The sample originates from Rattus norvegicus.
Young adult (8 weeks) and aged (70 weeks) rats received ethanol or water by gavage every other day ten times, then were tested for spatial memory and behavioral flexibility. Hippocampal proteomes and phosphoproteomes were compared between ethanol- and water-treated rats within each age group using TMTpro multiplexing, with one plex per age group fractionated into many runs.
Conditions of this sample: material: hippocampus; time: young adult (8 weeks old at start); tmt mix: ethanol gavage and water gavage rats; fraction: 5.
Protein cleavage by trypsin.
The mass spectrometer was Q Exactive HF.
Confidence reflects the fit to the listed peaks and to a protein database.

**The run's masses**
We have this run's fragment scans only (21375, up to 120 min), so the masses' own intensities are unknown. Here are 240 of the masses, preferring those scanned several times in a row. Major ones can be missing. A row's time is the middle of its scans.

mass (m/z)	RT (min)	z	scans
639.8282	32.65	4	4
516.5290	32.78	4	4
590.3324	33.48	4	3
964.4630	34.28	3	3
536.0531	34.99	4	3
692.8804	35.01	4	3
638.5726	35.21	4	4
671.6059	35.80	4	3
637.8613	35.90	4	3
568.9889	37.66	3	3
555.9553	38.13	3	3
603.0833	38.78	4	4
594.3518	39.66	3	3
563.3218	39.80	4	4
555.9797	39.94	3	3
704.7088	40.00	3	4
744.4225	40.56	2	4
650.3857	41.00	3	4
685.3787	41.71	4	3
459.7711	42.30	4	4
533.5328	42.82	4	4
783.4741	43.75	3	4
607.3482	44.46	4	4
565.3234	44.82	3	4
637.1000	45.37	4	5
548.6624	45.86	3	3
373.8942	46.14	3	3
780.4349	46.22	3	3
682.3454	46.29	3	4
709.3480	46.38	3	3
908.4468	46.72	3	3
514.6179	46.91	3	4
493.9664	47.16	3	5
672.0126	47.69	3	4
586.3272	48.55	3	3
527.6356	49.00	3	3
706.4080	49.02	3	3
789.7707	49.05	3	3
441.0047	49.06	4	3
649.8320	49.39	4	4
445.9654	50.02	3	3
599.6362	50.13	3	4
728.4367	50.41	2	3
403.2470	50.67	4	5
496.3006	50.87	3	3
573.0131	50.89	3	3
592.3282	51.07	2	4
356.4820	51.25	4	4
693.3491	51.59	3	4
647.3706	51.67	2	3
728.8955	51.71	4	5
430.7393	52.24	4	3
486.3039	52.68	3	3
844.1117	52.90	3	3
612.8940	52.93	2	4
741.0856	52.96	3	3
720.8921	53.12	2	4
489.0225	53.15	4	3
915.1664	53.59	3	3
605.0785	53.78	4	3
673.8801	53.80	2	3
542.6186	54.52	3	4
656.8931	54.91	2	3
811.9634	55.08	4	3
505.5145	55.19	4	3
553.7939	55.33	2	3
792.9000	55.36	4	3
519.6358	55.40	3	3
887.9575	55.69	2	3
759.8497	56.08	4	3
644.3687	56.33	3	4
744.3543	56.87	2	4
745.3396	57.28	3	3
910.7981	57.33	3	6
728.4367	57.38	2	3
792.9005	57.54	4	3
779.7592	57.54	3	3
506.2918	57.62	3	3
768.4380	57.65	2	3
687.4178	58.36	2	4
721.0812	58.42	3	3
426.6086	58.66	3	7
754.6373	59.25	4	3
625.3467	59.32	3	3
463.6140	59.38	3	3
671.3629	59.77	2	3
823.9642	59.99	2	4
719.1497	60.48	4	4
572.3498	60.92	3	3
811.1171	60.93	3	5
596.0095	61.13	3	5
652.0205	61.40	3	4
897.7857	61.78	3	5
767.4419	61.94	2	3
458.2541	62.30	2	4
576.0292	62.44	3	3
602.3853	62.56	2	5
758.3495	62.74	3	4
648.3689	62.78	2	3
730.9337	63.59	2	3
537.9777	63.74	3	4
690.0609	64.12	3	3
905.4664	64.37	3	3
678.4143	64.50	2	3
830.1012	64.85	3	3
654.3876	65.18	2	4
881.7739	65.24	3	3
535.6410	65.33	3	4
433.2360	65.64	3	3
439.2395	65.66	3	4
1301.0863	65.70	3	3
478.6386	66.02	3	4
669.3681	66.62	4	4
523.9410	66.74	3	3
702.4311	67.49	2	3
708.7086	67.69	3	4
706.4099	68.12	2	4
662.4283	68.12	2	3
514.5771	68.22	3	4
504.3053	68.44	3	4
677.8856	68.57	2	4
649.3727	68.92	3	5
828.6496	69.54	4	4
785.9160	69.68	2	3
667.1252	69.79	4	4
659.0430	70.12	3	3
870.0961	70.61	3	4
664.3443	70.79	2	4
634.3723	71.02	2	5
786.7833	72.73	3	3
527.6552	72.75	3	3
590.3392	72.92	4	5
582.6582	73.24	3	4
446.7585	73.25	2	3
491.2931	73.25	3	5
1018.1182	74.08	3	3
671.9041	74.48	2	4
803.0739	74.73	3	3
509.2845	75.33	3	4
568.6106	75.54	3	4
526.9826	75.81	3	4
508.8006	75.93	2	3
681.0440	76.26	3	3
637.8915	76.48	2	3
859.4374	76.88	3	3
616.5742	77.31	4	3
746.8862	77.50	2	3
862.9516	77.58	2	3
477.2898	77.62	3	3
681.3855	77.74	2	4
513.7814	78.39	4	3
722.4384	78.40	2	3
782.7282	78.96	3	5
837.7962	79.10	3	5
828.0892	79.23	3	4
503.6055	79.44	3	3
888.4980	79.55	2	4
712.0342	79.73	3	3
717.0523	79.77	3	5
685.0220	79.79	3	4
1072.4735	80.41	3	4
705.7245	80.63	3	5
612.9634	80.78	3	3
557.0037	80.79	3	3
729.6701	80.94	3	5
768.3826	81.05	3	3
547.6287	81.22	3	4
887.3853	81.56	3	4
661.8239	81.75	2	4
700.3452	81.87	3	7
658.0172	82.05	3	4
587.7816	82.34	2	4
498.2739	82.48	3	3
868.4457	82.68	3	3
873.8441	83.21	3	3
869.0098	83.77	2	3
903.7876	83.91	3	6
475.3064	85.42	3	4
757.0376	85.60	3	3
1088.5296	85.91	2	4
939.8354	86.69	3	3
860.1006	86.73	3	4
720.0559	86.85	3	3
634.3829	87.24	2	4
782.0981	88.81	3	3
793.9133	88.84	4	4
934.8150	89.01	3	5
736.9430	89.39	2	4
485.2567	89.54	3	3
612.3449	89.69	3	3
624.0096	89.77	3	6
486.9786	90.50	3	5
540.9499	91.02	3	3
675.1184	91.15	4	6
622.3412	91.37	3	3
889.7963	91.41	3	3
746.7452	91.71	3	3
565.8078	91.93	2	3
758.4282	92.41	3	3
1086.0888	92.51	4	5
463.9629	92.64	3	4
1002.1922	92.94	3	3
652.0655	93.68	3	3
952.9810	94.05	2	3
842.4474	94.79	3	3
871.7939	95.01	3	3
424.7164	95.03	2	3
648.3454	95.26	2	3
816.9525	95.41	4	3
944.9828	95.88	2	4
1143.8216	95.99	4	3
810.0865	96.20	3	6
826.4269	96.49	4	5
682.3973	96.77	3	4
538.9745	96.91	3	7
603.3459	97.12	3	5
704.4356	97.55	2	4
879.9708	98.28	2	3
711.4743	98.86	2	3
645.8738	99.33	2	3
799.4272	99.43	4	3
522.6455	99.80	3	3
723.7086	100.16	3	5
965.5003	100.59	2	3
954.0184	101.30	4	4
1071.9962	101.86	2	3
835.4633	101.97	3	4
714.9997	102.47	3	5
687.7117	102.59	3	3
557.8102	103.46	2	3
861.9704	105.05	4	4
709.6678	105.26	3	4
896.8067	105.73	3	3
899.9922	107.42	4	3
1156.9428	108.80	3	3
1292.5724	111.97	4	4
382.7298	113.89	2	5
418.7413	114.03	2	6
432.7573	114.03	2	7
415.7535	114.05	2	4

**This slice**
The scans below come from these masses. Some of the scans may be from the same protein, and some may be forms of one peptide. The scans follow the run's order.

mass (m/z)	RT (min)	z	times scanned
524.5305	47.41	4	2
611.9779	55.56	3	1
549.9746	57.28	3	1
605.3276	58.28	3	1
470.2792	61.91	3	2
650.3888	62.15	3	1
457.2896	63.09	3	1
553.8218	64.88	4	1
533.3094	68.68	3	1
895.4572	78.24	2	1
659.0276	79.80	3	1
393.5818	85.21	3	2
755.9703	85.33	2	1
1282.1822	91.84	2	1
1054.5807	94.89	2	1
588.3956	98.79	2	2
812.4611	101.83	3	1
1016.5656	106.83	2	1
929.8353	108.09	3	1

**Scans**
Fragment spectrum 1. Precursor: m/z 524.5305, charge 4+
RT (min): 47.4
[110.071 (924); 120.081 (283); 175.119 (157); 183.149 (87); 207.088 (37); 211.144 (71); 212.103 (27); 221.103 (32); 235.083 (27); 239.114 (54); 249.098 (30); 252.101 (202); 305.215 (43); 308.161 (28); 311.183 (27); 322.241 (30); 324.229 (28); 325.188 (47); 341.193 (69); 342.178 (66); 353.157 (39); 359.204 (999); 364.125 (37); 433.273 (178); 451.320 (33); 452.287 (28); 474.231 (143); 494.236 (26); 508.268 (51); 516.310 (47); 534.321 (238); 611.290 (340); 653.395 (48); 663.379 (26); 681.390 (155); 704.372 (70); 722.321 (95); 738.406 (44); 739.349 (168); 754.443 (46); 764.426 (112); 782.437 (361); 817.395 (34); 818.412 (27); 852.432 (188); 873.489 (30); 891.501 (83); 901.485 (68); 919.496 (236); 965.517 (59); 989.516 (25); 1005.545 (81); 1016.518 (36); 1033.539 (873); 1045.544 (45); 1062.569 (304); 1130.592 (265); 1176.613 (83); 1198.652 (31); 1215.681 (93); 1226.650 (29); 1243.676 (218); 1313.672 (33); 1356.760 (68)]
Potential peptides:
1. [+304.2071]-QTFTHNPLLQHDPSR (99%)
Ion assignments:
110.071  imm(H)
120.081  imm(F)
175.119  y1
183.149  int(PL-CO)
211.144  int(PL)
212.103  int(NP)
221.103  int(TH-H2O)
239.114  int(TH)
305.215  whole tag
324.229  int(PLL)
325.188  int(NPL)
341.193  y3-H2O
342.178  y3-NH3
353.157  int(THN)
359.204  y3
433.273  b1
452.287  int(PLLQ)
474.231  y4
494.236  int(LQHD)
508.268  b6-H2O 2+
516.310  b2-H2O
534.321  b2
611.290  y5
653.395  a3
663.379  b3-H2O
681.390  b3
704.372  int(PLLQHD)
722.321  y6-NH3
739.349  y6
754.443  a4
764.426  b4-H2O
782.437  b4
852.432  y7
891.501  a5
901.485  b5-H2O
919.496  b5
965.517  y8
1005.545  a6
1016.518  b6-NH3
1033.539  b6
1045.544  y9-NH3
1062.569  y9
1130.592  b7
1176.613  y10
1215.681  a8
1226.650  b8-NH3
1243.676  b8
1313.672  y11
1356.760  b9

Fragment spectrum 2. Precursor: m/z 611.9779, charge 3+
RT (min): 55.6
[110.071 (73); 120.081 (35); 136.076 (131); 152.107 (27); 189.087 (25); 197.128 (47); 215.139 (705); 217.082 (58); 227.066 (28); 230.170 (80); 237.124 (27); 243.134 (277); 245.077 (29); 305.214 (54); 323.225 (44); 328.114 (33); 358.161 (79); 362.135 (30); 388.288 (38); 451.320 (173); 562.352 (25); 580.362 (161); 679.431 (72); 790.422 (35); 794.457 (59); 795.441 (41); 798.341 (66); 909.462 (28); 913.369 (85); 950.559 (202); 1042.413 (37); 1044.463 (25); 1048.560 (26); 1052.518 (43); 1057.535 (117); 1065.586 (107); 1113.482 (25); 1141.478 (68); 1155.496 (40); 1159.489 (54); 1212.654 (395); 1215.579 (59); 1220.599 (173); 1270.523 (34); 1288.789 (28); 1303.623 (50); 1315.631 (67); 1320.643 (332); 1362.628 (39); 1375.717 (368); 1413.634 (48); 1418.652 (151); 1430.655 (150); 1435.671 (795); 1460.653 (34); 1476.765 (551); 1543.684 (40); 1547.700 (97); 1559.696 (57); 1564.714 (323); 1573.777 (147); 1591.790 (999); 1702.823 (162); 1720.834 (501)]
Potential peptides:
1. LEDTYFDRDVEK[+304.2071] (99%)
Ion assignments:
120.081  imm(F)
136.076  imm(Y)
189.087  int(DT-CO)
215.139  a2
217.082  int(DT)
227.066  int(ED-H2O)
243.134  b2
245.077  int(ED)
305.214  whole tag
358.161  b3
451.320  y1
562.352  y2-H2O
580.362  y2
679.431  y3
794.457  y4
950.559  y5
1048.560  y6-NH3
1065.586  y6
1155.496  b9
1212.654  y7
1375.717  y8
1476.765  y9
1573.777  y10-H2O
1591.790  y10
1702.823  y11-H2O
1720.834  y11

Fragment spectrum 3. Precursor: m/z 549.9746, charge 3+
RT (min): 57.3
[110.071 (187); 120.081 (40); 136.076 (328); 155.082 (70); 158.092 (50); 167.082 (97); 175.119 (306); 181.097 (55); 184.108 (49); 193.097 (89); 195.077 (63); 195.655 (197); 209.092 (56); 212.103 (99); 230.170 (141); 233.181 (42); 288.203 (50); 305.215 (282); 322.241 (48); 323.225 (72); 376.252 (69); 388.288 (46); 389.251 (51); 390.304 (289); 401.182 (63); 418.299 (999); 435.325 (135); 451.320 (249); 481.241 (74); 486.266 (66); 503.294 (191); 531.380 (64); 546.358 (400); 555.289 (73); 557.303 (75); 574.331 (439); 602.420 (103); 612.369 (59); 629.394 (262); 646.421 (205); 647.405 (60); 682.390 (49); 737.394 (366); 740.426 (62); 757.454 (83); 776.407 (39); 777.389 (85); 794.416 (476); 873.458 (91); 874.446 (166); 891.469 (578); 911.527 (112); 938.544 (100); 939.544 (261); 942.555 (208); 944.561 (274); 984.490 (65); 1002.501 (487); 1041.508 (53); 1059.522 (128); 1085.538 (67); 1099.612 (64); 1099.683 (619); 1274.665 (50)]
Potential peptides:
1. [+304.2071]-IQT[-18.0106]QPGYANTLR (85%)
Ion assignments:
136.076  imm(Y)
155.082  int(PG)
158.092  y1-NH3
175.119  y1
184.108  int(QT[-18.0106]-CO)
212.103  int(QT[-18.0106])
288.203  y2
305.215  whole tag
389.251  y3
390.304  a1
418.299  b1
486.266  y4-NH3
503.294  y4
546.358  b2
557.303  y5-NH3
574.331  y5
612.369  b3-NH3
629.394  b3
737.394  y6
740.426  b4-NH3
757.454  b4
776.407  y7-H2O
777.389  y7-NH3
794.416  y7
873.458  y8-H2O
874.446  y8-NH3
891.469  y8
911.527  b6
1002.501  y9-NH3
1085.538  y10-NH3

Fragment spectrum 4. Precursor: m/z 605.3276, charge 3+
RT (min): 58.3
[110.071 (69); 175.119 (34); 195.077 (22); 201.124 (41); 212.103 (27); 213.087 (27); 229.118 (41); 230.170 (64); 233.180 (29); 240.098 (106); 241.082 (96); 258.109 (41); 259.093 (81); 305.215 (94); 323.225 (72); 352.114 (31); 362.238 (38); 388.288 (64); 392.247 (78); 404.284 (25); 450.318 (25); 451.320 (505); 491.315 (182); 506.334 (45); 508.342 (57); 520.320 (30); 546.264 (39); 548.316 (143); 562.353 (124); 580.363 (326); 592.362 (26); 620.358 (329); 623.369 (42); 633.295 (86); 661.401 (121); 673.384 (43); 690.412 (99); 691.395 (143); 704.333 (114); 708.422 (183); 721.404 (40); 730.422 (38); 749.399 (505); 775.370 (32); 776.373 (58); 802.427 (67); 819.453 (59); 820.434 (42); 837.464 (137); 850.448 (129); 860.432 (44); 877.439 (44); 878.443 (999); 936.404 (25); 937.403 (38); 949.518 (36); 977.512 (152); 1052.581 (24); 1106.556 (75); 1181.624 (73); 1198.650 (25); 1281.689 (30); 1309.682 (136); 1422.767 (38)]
Potential peptides:
1. [+304.2071]-SVEEEVEQEK[+304.2071] (99%)
Ion assignments:
201.124  int(VE-CO)
229.118  int(VE)
240.098  int(EQ-H2O)
241.082  int(EE-H2O)
258.109  int(EQ)
259.093  int(EE)
305.215  whole tag
392.247  b1
451.320  y1
491.315  b2
562.353  y2-H2O
580.363  y2
592.362  a3
620.358  b3
690.412  y3-H2O
691.395  y3-NH3
708.422  y3
721.404  a4
749.399  b4
819.453  y4-H2O
820.434  y4-NH3
837.464  y4
850.448  a5
860.432  b5-H2O
878.443  b5
949.518  a6
977.512  b6
1106.556  b7

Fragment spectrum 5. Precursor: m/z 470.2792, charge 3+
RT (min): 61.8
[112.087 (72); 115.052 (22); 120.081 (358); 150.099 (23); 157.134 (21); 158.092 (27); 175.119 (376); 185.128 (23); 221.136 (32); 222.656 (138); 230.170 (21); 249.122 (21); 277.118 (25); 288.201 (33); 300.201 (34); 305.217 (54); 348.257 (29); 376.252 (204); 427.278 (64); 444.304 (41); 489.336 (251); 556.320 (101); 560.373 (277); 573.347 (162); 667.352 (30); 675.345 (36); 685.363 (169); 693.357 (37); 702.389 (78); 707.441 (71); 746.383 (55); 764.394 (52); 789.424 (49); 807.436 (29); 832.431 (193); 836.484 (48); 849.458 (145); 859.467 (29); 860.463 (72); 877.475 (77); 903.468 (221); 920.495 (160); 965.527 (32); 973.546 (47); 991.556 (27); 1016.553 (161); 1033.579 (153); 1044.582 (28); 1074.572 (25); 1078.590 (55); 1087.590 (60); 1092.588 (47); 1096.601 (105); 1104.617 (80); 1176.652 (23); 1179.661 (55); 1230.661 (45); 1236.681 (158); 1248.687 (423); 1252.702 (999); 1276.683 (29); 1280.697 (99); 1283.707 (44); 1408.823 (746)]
Potential peptides:
1. [+304.2071]-ALAFEELRR (99%)
Ion assignments:
112.087  imm(R-NH3)
120.081  imm(F)
157.134  int(LA-CO)
158.092  y1-NH3
175.119  y1
185.128  int(LA)
222.656  y3 2+
249.122  int(FE-CO)
277.118  int(FE)
305.217  whole tag
348.257  a1
376.252  b1
427.278  y3-NH3
444.304  y3
489.336  b2
556.320  y4-NH3
560.373  b3
573.347  y4
685.363  y5-NH3
702.389  y5
707.441  b4
832.431  y6-NH3
836.484  b5
849.458  y6
903.468  y7-NH3
920.495  y7
965.527  b6
1016.553  y8-NH3
1033.579  y8
1408.823  prec

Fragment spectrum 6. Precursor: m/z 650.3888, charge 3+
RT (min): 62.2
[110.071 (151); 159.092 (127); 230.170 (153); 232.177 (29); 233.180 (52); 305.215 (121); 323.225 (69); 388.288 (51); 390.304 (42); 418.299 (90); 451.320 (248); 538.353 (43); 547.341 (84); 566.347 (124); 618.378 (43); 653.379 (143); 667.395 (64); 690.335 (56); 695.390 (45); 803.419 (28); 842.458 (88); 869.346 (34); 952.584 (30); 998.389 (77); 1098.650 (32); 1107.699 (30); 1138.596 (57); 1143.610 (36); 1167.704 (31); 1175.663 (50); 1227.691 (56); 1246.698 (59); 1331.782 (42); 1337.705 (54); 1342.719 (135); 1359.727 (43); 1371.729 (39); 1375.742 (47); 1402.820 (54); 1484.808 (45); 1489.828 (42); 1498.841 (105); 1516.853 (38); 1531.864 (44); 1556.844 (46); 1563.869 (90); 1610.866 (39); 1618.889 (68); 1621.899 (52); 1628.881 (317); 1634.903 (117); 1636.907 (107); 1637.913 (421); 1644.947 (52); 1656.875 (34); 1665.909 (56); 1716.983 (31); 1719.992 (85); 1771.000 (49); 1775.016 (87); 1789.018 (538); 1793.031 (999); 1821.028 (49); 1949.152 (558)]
Potential peptides:
1. [+304.2071]-LEAGK[+304.2071]FEDK[+304.2071] (99%)
Ion assignments:
305.215  whole tag
390.304  a1
418.299  b1
451.320  y1
547.341  b2
566.347  y2
618.378  b3
695.390  y3
842.458  y4
1107.699  b5
1331.782  y6
1402.820  y7
1498.841  b8
1531.864  y8
1949.152  prec

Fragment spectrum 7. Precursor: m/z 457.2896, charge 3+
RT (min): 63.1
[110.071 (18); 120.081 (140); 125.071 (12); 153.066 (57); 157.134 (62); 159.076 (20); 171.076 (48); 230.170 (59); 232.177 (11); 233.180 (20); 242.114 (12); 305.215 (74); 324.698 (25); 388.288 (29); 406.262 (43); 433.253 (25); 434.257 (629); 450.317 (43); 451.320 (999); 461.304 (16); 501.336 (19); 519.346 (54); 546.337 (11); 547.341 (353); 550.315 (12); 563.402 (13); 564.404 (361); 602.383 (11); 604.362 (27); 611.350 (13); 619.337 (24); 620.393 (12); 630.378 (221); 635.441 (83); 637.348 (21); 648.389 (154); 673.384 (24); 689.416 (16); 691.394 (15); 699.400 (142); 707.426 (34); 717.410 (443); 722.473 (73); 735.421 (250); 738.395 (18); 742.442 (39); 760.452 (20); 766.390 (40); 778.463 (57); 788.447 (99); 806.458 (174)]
Potential peptides:
1. [+304.2071]-EITSAIK[+304.2071] (99%)
Ion assignments:
159.076  int(SA)
305.215  whole tag
406.262  a1
434.257  b1
451.320  y1
519.346  a2
547.341  b2
564.404  y2
620.393  a3
630.378  b3-H2O
635.441  y3
648.389  b3
707.426  a4
717.410  b4-H2O
722.473  y4
735.421  b4
778.463  a5
788.447  b5-H2O
806.458  b5

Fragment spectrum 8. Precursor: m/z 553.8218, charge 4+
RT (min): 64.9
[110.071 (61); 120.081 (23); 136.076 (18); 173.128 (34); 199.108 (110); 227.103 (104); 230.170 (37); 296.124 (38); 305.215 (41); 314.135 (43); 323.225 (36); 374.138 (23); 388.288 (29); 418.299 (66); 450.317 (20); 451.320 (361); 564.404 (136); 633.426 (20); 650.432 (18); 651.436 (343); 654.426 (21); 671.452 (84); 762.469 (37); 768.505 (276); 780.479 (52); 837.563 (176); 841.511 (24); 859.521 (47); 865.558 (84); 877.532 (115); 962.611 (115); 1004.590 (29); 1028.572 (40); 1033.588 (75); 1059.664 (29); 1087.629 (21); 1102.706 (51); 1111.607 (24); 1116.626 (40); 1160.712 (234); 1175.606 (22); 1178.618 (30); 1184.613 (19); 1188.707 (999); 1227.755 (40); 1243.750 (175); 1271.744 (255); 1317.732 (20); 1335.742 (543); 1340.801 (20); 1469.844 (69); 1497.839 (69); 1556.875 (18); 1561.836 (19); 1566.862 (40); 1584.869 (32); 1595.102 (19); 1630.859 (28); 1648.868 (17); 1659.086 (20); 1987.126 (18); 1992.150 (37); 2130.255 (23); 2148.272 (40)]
Potential peptides:
1. [+304.2071]-LPRPPPPEM[+15.9949]PESLK[+304.2071] (99%)
Ion assignments:
199.108  int(PE-CO)
227.103  int(PE)
296.124  int(PES-H2O)
305.215  whole tag
314.135  int(PES)
374.138  int(PEM[+15.9949])
418.299  b1
451.320  y1
564.404  y2
633.426  y3-H2O
651.436  y3
654.426  b3-NH3
671.452  b3
762.469  y4-H2O
768.505  b4
780.479  y4
837.563  a5
859.521  y5-H2O
865.558  b5
877.532  y5
962.611  b6
1059.664  b7
1160.712  a8
1188.707  b8
1271.744  b9-CH4SO
1317.732  b9-H2O
1335.742  b9
1497.839  b11-CH4SO
1561.836  b11
1584.869  b12-CH4SO
1630.859  b12-H2O
1648.868  b12

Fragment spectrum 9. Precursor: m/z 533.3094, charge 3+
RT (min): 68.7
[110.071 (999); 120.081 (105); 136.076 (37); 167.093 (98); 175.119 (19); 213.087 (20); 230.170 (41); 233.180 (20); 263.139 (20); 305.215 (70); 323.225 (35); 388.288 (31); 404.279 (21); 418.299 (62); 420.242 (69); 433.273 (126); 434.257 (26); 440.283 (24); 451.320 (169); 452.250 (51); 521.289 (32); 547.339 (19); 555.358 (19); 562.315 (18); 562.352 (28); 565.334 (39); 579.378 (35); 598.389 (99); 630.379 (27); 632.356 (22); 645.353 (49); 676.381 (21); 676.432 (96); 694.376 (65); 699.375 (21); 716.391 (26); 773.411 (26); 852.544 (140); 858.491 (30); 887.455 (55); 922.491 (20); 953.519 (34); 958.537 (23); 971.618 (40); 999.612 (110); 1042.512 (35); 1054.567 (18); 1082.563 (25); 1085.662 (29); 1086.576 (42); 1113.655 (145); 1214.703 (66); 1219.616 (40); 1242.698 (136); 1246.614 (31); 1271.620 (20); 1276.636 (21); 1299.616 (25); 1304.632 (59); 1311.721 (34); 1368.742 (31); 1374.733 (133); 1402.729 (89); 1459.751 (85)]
Potential peptides: no confident match

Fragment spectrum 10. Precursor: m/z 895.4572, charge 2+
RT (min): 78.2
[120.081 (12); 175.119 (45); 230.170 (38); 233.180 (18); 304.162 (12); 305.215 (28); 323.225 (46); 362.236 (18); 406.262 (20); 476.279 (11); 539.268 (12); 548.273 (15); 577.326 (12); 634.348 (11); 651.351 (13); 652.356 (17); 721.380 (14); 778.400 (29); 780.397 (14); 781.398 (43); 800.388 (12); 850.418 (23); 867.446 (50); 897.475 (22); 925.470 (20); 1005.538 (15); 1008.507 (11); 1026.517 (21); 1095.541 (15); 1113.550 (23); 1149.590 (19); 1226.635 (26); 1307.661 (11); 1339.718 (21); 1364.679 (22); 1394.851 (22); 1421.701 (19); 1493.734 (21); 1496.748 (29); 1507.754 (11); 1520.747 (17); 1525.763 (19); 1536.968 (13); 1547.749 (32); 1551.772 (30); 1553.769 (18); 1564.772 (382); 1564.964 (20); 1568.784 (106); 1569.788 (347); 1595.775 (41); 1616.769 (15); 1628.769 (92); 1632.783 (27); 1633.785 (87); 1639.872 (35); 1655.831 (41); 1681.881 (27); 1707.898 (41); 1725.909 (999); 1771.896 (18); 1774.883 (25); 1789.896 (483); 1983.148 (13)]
Potential peptides: unidentified

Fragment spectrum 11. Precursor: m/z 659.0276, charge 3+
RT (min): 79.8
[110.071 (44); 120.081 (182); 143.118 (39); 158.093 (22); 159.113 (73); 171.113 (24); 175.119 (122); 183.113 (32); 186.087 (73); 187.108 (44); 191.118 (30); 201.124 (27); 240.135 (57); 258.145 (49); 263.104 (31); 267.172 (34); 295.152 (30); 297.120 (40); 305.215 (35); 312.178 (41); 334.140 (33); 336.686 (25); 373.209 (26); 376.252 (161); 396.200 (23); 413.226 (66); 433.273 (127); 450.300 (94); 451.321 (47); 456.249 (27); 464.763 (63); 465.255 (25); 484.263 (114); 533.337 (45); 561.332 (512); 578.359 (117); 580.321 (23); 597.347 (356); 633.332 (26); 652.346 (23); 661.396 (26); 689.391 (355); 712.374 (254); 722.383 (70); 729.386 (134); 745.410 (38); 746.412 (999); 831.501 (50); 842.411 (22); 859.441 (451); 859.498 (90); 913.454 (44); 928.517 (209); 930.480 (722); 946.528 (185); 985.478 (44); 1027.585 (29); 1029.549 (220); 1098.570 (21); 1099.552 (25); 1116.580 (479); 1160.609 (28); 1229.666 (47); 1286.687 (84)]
Potential peptides:
1. [+304.2071]-AGQQGLSVAFDLATHR (99%)
Ion assignments:
110.071  imm(H)
120.081  imm(F)
143.118  int(GL-CO)
158.093  y1-NH3
159.113  int(SV-CO)
171.113  int(GL)
175.119  y1
183.113  int(LS-H2O)
186.087  int(GQ)
187.108  int(SV)
201.124  int(LS)
240.135  int(GLS-H2O)
258.145  int(GLS)
263.104  int(FD)
295.152  y2-NH3
305.215  whole tag
312.178  y2
334.140  int(AFD)
376.252  b1
396.200  y3-NH3
413.226  y3
433.273  b2
484.263  y4
533.337  a3
561.332  b3
580.321  y5-NH3
597.347  y5
661.396  a4
689.391  b4
712.374  y6
729.386  b5-NH3
746.412  b5
831.501  a6
842.411  y7-NH3
859.441  y7
859.498  b6
913.454  y8-NH3
928.517  b7-H2O
930.480  y8
946.528  b7
1027.585  b8-H2O
1029.549  y9
1098.570  y10-H2O
1099.552  y10-NH3
1116.580  y10
1229.666  y11
1286.687  y12

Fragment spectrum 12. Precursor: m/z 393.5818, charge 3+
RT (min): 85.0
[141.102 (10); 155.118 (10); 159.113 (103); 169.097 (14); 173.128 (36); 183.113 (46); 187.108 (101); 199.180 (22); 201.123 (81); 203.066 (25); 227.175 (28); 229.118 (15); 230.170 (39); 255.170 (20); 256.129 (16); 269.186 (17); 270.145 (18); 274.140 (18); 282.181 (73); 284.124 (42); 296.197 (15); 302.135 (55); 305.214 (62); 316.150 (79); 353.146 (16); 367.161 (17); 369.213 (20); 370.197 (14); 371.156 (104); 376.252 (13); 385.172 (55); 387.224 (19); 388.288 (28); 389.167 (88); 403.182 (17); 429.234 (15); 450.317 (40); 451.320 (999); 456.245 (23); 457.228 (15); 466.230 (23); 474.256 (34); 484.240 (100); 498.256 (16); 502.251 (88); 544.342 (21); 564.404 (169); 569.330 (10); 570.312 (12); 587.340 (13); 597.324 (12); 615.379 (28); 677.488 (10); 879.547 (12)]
Potential peptides:
1. [+42.0106]-ASSLTILK[+304.2071] (85%)
2. [+42.0106]-ASSTLILK[+304.2071] (5%)
Ion assignments, taking the likeliest candidate:
173.128  int(SL-CO)
183.113  int(SL-H2O)
199.180  int(IL-CO)
201.123  int(SL)
227.175  int(IL)
305.214  whole tag
451.320  y1
474.256  a5
484.240  b5-H2O
502.251  b5
564.404  y2
597.324  b6-H2O
677.488  y3

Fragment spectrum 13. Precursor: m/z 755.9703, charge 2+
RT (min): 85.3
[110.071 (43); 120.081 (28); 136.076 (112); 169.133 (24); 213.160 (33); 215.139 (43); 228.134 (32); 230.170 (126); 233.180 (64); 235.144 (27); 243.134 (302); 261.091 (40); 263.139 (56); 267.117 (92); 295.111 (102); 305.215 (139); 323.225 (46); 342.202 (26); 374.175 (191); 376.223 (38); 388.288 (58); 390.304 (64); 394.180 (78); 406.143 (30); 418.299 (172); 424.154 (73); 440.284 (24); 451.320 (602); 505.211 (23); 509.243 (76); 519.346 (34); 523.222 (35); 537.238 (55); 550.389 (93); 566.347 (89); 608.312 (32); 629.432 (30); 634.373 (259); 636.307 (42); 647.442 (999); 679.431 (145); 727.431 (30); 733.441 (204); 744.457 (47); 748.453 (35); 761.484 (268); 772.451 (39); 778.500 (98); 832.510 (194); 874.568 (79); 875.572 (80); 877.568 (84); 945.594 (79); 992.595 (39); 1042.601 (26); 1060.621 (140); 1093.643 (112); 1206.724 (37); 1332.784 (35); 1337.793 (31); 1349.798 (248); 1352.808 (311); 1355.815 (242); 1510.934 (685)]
Potential peptides:
1. [+304.2071]-ITDVVLDK[+304.2071] (99%)
Ion assignments:
305.215  whole tag
390.304  a1
418.299  b1
451.320  y1
519.346  b2
566.347  y2
634.373  b3
679.431  y3
733.441  b4
778.500  y4
832.510  b5
877.568  y5
945.594  b6
992.595  y6
1042.601  b7-H2O
1060.621  b7
1093.643  y7
1510.934  prec

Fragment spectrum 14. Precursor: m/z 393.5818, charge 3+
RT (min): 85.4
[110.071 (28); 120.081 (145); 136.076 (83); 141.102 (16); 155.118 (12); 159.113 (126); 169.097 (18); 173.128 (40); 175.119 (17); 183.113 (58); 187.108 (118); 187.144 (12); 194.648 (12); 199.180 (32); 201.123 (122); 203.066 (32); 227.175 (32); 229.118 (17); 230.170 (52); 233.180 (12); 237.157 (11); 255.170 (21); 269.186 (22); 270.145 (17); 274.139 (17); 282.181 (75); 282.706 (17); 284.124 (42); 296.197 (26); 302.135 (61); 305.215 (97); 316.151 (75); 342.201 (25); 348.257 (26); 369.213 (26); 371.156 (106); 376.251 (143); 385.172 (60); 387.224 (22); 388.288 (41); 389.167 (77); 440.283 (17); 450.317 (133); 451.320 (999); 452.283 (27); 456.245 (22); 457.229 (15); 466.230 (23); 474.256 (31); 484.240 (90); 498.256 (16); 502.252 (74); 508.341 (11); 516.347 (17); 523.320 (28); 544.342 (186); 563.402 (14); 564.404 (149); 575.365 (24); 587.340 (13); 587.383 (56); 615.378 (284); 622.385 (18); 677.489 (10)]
The same precursor as scan 12 and at about the same time. The peaks in common include scan 12's b5, y1, y2 and y3.
Potential peptides:
1. [+42.0106]-ASSLTILK[+304.2071] (80%)
2. [+42.0106]-ASSTLILK[+304.2071] (5%)
Ion assignments, taking the likeliest candidate:
282.706  y2 2+
305.215  whole tag
451.320  y1
474.256  a5
484.240  b5-H2O
502.252  b5
564.404  y2
677.489  y3

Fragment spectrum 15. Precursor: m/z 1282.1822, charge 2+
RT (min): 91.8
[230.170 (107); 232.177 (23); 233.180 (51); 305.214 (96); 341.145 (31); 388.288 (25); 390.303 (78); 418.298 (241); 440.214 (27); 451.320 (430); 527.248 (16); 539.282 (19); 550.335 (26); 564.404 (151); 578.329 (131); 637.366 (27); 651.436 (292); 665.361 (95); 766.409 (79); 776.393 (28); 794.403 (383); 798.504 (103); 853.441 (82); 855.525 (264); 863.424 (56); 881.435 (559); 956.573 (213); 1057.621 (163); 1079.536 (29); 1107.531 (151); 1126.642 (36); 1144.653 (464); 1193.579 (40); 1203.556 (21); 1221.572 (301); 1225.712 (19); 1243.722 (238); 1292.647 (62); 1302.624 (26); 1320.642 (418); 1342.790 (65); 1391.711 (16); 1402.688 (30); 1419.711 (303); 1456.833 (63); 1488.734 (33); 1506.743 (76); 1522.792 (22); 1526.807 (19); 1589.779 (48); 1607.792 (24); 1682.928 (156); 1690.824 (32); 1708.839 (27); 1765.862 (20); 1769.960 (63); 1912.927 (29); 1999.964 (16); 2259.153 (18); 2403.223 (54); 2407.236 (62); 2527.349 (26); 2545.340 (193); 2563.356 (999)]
Potential peptides:
1. [+304.2071]-LC[+57.0215]SESPENVVSTTGFSIK[+304.2071] (99%)
Ion assignments:
305.214  whole tag
341.145  int(PEN)
390.303  a1
418.298  b1
440.214  int(PENV)
451.320  y1
539.282  int(PENVV)
550.335  a2
564.404  y2
578.329  b2
637.366  a3
651.436  y3
665.361  b3
766.409  a4
776.393  b4-H2O
794.403  b4
798.504  y4
853.441  a5
855.525  y5
863.424  b5-H2O
881.435  b5
956.573  y6
1057.621  y7
1079.536  a7
1107.531  b7
1126.642  y8-H2O
1144.653  y8
1193.579  a8
1203.556  b8-H2O
1221.572  b8
1225.712  y9-H2O
1243.722  y9
1292.647  a9
1302.624  b9-H2O
1320.642  b9
1342.790  y10
1391.711  a10
1402.688  b10-NH3
1419.711  b10
1456.833  y11
1488.734  b11-H2O
1506.743  b11
1589.779  b12-H2O
1607.792  b12
1682.928  y13
1690.824  b13-H2O
1708.839  b13
1765.862  b14
1769.960  y14
1912.927  b15
1999.964  b16
2563.356  prec

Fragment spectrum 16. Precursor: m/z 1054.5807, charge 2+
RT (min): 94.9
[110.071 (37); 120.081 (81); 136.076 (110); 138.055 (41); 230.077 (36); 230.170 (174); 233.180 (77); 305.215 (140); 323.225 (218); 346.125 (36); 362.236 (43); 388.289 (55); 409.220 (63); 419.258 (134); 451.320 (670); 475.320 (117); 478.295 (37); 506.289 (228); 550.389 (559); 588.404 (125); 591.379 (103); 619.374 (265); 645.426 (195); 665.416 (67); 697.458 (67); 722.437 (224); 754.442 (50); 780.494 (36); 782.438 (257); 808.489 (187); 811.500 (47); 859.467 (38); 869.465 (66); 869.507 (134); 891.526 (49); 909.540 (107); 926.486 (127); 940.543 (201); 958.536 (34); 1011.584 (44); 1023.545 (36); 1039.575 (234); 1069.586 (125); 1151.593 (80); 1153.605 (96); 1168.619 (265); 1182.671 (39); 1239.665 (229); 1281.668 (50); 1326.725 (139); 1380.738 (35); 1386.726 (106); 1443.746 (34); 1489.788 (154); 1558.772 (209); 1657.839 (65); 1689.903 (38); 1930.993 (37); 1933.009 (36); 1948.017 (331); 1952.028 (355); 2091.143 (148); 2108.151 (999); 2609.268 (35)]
Potential peptides:
1. [+304.2071]-NSIYSGLEAFGDVK[+304.2071] (99%)
Ion assignments:
120.081  imm(F)
136.076  imm(Y)
305.215  whole tag
419.258  b1
451.320  y1
478.295  a2
506.289  b2
550.389  y2
591.379  a3
619.374  b3
665.416  y3
722.437  y4
754.442  a4
782.438  b4
869.465  b5
869.507  y5
926.486  b6
940.543  y6
1011.584  a7
1039.575  b7
1069.586  y7
1151.593  b8-NH3
1168.619  b8
1182.671  y8
1239.665  b9
1326.725  y10
1386.726  b10
1443.746  b11
1489.788  y11
1558.772  b12
1657.839  b13
1689.903  y13
2108.151  prec

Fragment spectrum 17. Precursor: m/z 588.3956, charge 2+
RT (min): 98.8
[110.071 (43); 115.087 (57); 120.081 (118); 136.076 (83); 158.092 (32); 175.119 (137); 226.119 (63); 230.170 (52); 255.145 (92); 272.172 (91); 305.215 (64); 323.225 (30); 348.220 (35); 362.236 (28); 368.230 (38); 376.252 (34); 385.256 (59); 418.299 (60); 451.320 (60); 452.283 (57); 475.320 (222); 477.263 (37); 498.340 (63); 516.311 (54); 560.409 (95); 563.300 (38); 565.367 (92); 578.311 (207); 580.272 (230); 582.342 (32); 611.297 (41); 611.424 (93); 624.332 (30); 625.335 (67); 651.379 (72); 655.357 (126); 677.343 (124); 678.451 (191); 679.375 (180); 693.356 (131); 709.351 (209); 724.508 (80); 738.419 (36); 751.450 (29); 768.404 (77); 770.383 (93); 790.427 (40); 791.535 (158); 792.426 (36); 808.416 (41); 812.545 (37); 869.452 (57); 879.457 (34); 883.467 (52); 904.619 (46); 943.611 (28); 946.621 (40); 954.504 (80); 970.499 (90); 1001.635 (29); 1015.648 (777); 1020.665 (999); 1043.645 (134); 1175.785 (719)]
Potential peptides:
1. [+304.2071]-FIIIIPR (99%)
Ion assignments:
120.081  imm(F)
158.092  y1-NH3
175.119  y1
255.145  y2-NH3
272.172  y2
305.215  whole tag
368.230  y3-NH3
385.256  y3
452.283  b1
498.340  y4
565.367  b2
611.424  y5
678.451  b3
724.508  y6
791.535  b4
904.619  b5
1175.785  prec
Likely co-fragmented peptide: [+304.2071]-C[+57.0215]DLVTTGELFFR, 3+, precursor 587.98. Ions: b2 580.272, y4 582.342, b3 693.356, y6 768.404, b4 792.426, y7 869.452, y8 970.499

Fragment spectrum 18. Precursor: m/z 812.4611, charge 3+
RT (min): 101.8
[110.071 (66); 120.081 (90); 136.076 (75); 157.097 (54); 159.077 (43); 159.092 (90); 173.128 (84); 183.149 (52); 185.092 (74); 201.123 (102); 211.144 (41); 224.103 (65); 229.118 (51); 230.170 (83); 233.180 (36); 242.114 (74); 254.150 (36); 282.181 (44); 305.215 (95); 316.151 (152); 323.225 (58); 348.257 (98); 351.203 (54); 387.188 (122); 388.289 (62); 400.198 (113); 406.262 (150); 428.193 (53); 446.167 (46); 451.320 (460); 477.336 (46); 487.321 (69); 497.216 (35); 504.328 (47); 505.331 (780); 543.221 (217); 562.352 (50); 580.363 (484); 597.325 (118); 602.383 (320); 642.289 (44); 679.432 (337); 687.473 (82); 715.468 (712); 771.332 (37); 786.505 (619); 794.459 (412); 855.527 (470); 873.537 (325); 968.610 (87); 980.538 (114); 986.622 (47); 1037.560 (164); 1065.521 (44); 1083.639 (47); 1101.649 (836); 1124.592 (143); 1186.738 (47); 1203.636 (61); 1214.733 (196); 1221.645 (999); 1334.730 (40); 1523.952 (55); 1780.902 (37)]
Potential peptides:
1. [+304.2071]-TVPIASIDIPSGWDVEK[+304.2071] (99%)
Ion assignments:
157.097  int(PS-CO)
159.077  int(AS)
159.092  imm(W)
173.128  int(SI-CO)
183.149  int(PI-CO)
185.092  int(PS)
201.123  int(SI)
211.144  int(PI)
224.103  int(PSG-H2O)
229.118  int(ID)
242.114  int(PSG)
282.181  int(PIA)
305.215  whole tag
316.151  int(SID)
387.188  int(ASID)
406.262  b1
428.193  int(PSGW)
446.167  int(SGWD)
451.320  y1
477.336  a2
487.321  b2-H2O
505.331  b2
543.221  int(PSGWD)
562.352  y2-H2O
580.363  y2
597.325  int(PIASID)
602.383  b3
642.289  int(PSGWDV)
679.432  y3
687.473  a4
715.468  b4
786.505  b5
794.459  y4
855.527  b6-H2O
873.537  b6
968.610  b7-H2O
980.538  y5
986.622  b7
1037.560  y6
1083.639  b8-H2O
1101.649  b8
1124.592  y7
1186.738  a9
1203.636  y8-H2O
1214.733  b9
1221.645  y8
1334.730  y9

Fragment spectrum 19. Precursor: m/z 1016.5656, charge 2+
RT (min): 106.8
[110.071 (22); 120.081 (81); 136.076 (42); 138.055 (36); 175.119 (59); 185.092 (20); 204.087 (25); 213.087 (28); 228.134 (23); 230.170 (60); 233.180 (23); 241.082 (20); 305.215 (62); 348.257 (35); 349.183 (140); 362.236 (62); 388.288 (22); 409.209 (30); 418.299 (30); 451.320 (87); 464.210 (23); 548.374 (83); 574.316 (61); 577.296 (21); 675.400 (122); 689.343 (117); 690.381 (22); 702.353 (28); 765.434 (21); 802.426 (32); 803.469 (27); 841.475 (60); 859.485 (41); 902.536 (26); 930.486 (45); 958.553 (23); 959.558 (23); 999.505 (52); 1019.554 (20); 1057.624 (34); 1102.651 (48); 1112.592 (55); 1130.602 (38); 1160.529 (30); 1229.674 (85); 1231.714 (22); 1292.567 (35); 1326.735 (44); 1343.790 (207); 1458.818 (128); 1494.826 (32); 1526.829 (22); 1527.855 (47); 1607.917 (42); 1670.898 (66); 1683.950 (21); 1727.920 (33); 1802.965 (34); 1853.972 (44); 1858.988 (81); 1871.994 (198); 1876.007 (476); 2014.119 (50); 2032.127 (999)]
Potential peptides:
1. [+304.2071]-GPDDLQSLVLLLDSSR (99%)
Ion assignments:
175.119  y1
305.215  whole tag
349.183  y3
362.236  b1
464.210  y4
574.316  b3
577.296  y5
689.343  b4
690.381  y6
802.426  b5
803.469  y7
902.536  y8
930.486  b6
999.505  b7-H2O
1102.651  y10
1112.592  b8-H2O
1130.602  b8
1229.674  b9
1343.790  y12
1458.818  y13
1670.898  y15
1683.950  b13
2032.127  prec

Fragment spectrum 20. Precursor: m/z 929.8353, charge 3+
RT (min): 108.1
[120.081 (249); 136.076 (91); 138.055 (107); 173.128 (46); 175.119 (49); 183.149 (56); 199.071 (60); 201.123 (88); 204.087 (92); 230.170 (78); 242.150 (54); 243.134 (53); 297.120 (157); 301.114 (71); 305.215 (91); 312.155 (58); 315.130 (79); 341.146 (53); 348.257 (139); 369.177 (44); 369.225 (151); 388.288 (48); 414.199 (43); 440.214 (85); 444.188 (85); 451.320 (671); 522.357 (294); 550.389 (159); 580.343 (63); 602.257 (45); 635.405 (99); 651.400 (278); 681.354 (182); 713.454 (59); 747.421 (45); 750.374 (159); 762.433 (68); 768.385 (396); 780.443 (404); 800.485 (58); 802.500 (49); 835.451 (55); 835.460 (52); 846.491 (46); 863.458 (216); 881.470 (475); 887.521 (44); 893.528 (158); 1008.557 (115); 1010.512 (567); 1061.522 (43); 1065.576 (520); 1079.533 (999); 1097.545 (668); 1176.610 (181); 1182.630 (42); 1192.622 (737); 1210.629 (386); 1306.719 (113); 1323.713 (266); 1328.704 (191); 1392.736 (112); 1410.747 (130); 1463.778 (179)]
Potential peptides:
1. [+304.2071]-NFDSLESLISAIQGDIEEAK[+304.2071] (99%)
Ion assignments:
120.081  imm(F)
173.128  int(SL-CO)
201.123  int(SL)
242.150  int(IQ)
243.134  int(LE)
301.114  int(QGD)
305.215  whole tag
414.199  int(IQGD)
451.320  y1
522.357  y2
651.400  y3
681.354  b3
750.374  b4-H2O
762.433  y4-H2O
768.385  b4
780.443  y4
863.458  b5-H2O
881.470  b5
893.528  y5
1008.557  y6
1010.512  b6
1065.576  y7
1079.533  b7-H2O
1097.545  b7
1176.610  y8-NH3
1182.630  a8
1192.622  b8-H2O
1210.629  b8
1306.719  y9
1323.713  b9
1392.736  b10-H2O
1410.747  b10
1463.778  b11-H2O

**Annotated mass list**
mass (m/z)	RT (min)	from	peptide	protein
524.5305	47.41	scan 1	[+304.2071]-QTFTHNPLLQHDPSR	Oxa1l
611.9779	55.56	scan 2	LEDTYFDRDVEK[+304.2071]	Hmgcs1
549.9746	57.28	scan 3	[+304.2071]-IQT[-18.0106]QPGYANTLR	Slc25a3
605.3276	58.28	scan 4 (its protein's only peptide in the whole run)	[+304.2071]-SVEEEVEQEK[+304.2071]	Ift74 (rests on one peptide)
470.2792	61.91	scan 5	[+304.2071]-ALAFEELRR	Eif4g1
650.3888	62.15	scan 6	[+304.2071]-LEAGK[+304.2071]FEDK[+304.2071]	Sarm1
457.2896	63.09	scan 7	[+304.2071]-EITSAIK[+304.2071]	Mmut
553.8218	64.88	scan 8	[+304.2071]-LPRPPPPEM[+15.9949]PESLK[+304.2071]	Slc25a3
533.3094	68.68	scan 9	no label	-
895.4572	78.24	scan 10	no label	-
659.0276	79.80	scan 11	[+304.2071]-AGQQGLSVAFDLATHR	Mmut
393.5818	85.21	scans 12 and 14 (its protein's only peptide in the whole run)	[+42.0106]-ASSLTILK[+304.2071]	RCG55768 (A6JLZ1) (rests on one peptide)
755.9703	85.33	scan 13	[+304.2071]-ITDVVLDK[+304.2071]	Eif4g1
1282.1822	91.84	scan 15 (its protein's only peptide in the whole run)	[+304.2071]-LC[+57.0215]SESPENVVSTTGFSIK[+304.2071]	Arl15 (rests on one peptide)
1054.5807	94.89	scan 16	[+304.2071]-NSIYSGLEAFGDVK[+304.2071]	Hmgcs1
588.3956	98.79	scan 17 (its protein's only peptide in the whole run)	[+304.2071]-FIIIIPR	Smg5 (rests on one peptide)
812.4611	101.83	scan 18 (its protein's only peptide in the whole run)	[+304.2071]-TVPIASIDIPSGWDVEK[+304.2071]	Naxe (rests on one peptide)
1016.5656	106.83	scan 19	[+304.2071]-GPDDLQSLVLLLDSSR	Sarm1
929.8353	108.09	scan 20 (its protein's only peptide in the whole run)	[+304.2071]-NFDSLESLISAIQGDIEEAK[+304.2071]	Rfk (rests on one peptide)

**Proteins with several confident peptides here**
- Scans 2 and 16: 2 peptides of Hydroxymethylglutaryl-CoA synthase, cytoplasmic (Hmgcs1, P17425). These scans cover residues 292-317 of its 520 residues.
- Scans 3 and 8: 2 peptides of Solute carrier family 25 member 3 (Slc25a3, P16036). These scans cover residues 184-195 and 336-349 of its 356 residues.
- Scans 5 and 13: 2 peptides of Eukaryotic translation initiation factor 4 gamma 1 (Eif4g1, D3ZU13). These scans cover residues 638-645 and 1436-1444 of its 1599 residues.
- Scans 6 and 19: 2 peptides of NAD(+) hydrolase SARM1 (Sarm1, D3ZUM2). These scans cover residues 323-338 and 598-606 of its 724 residues.
- Scans 7 and 11: 2 peptides of Methylmalonyl-CoA mutase, mitochondrial (Mmut, D3ZKG1). These scans cover residues 212-227 and 679-685 of its 833 residues.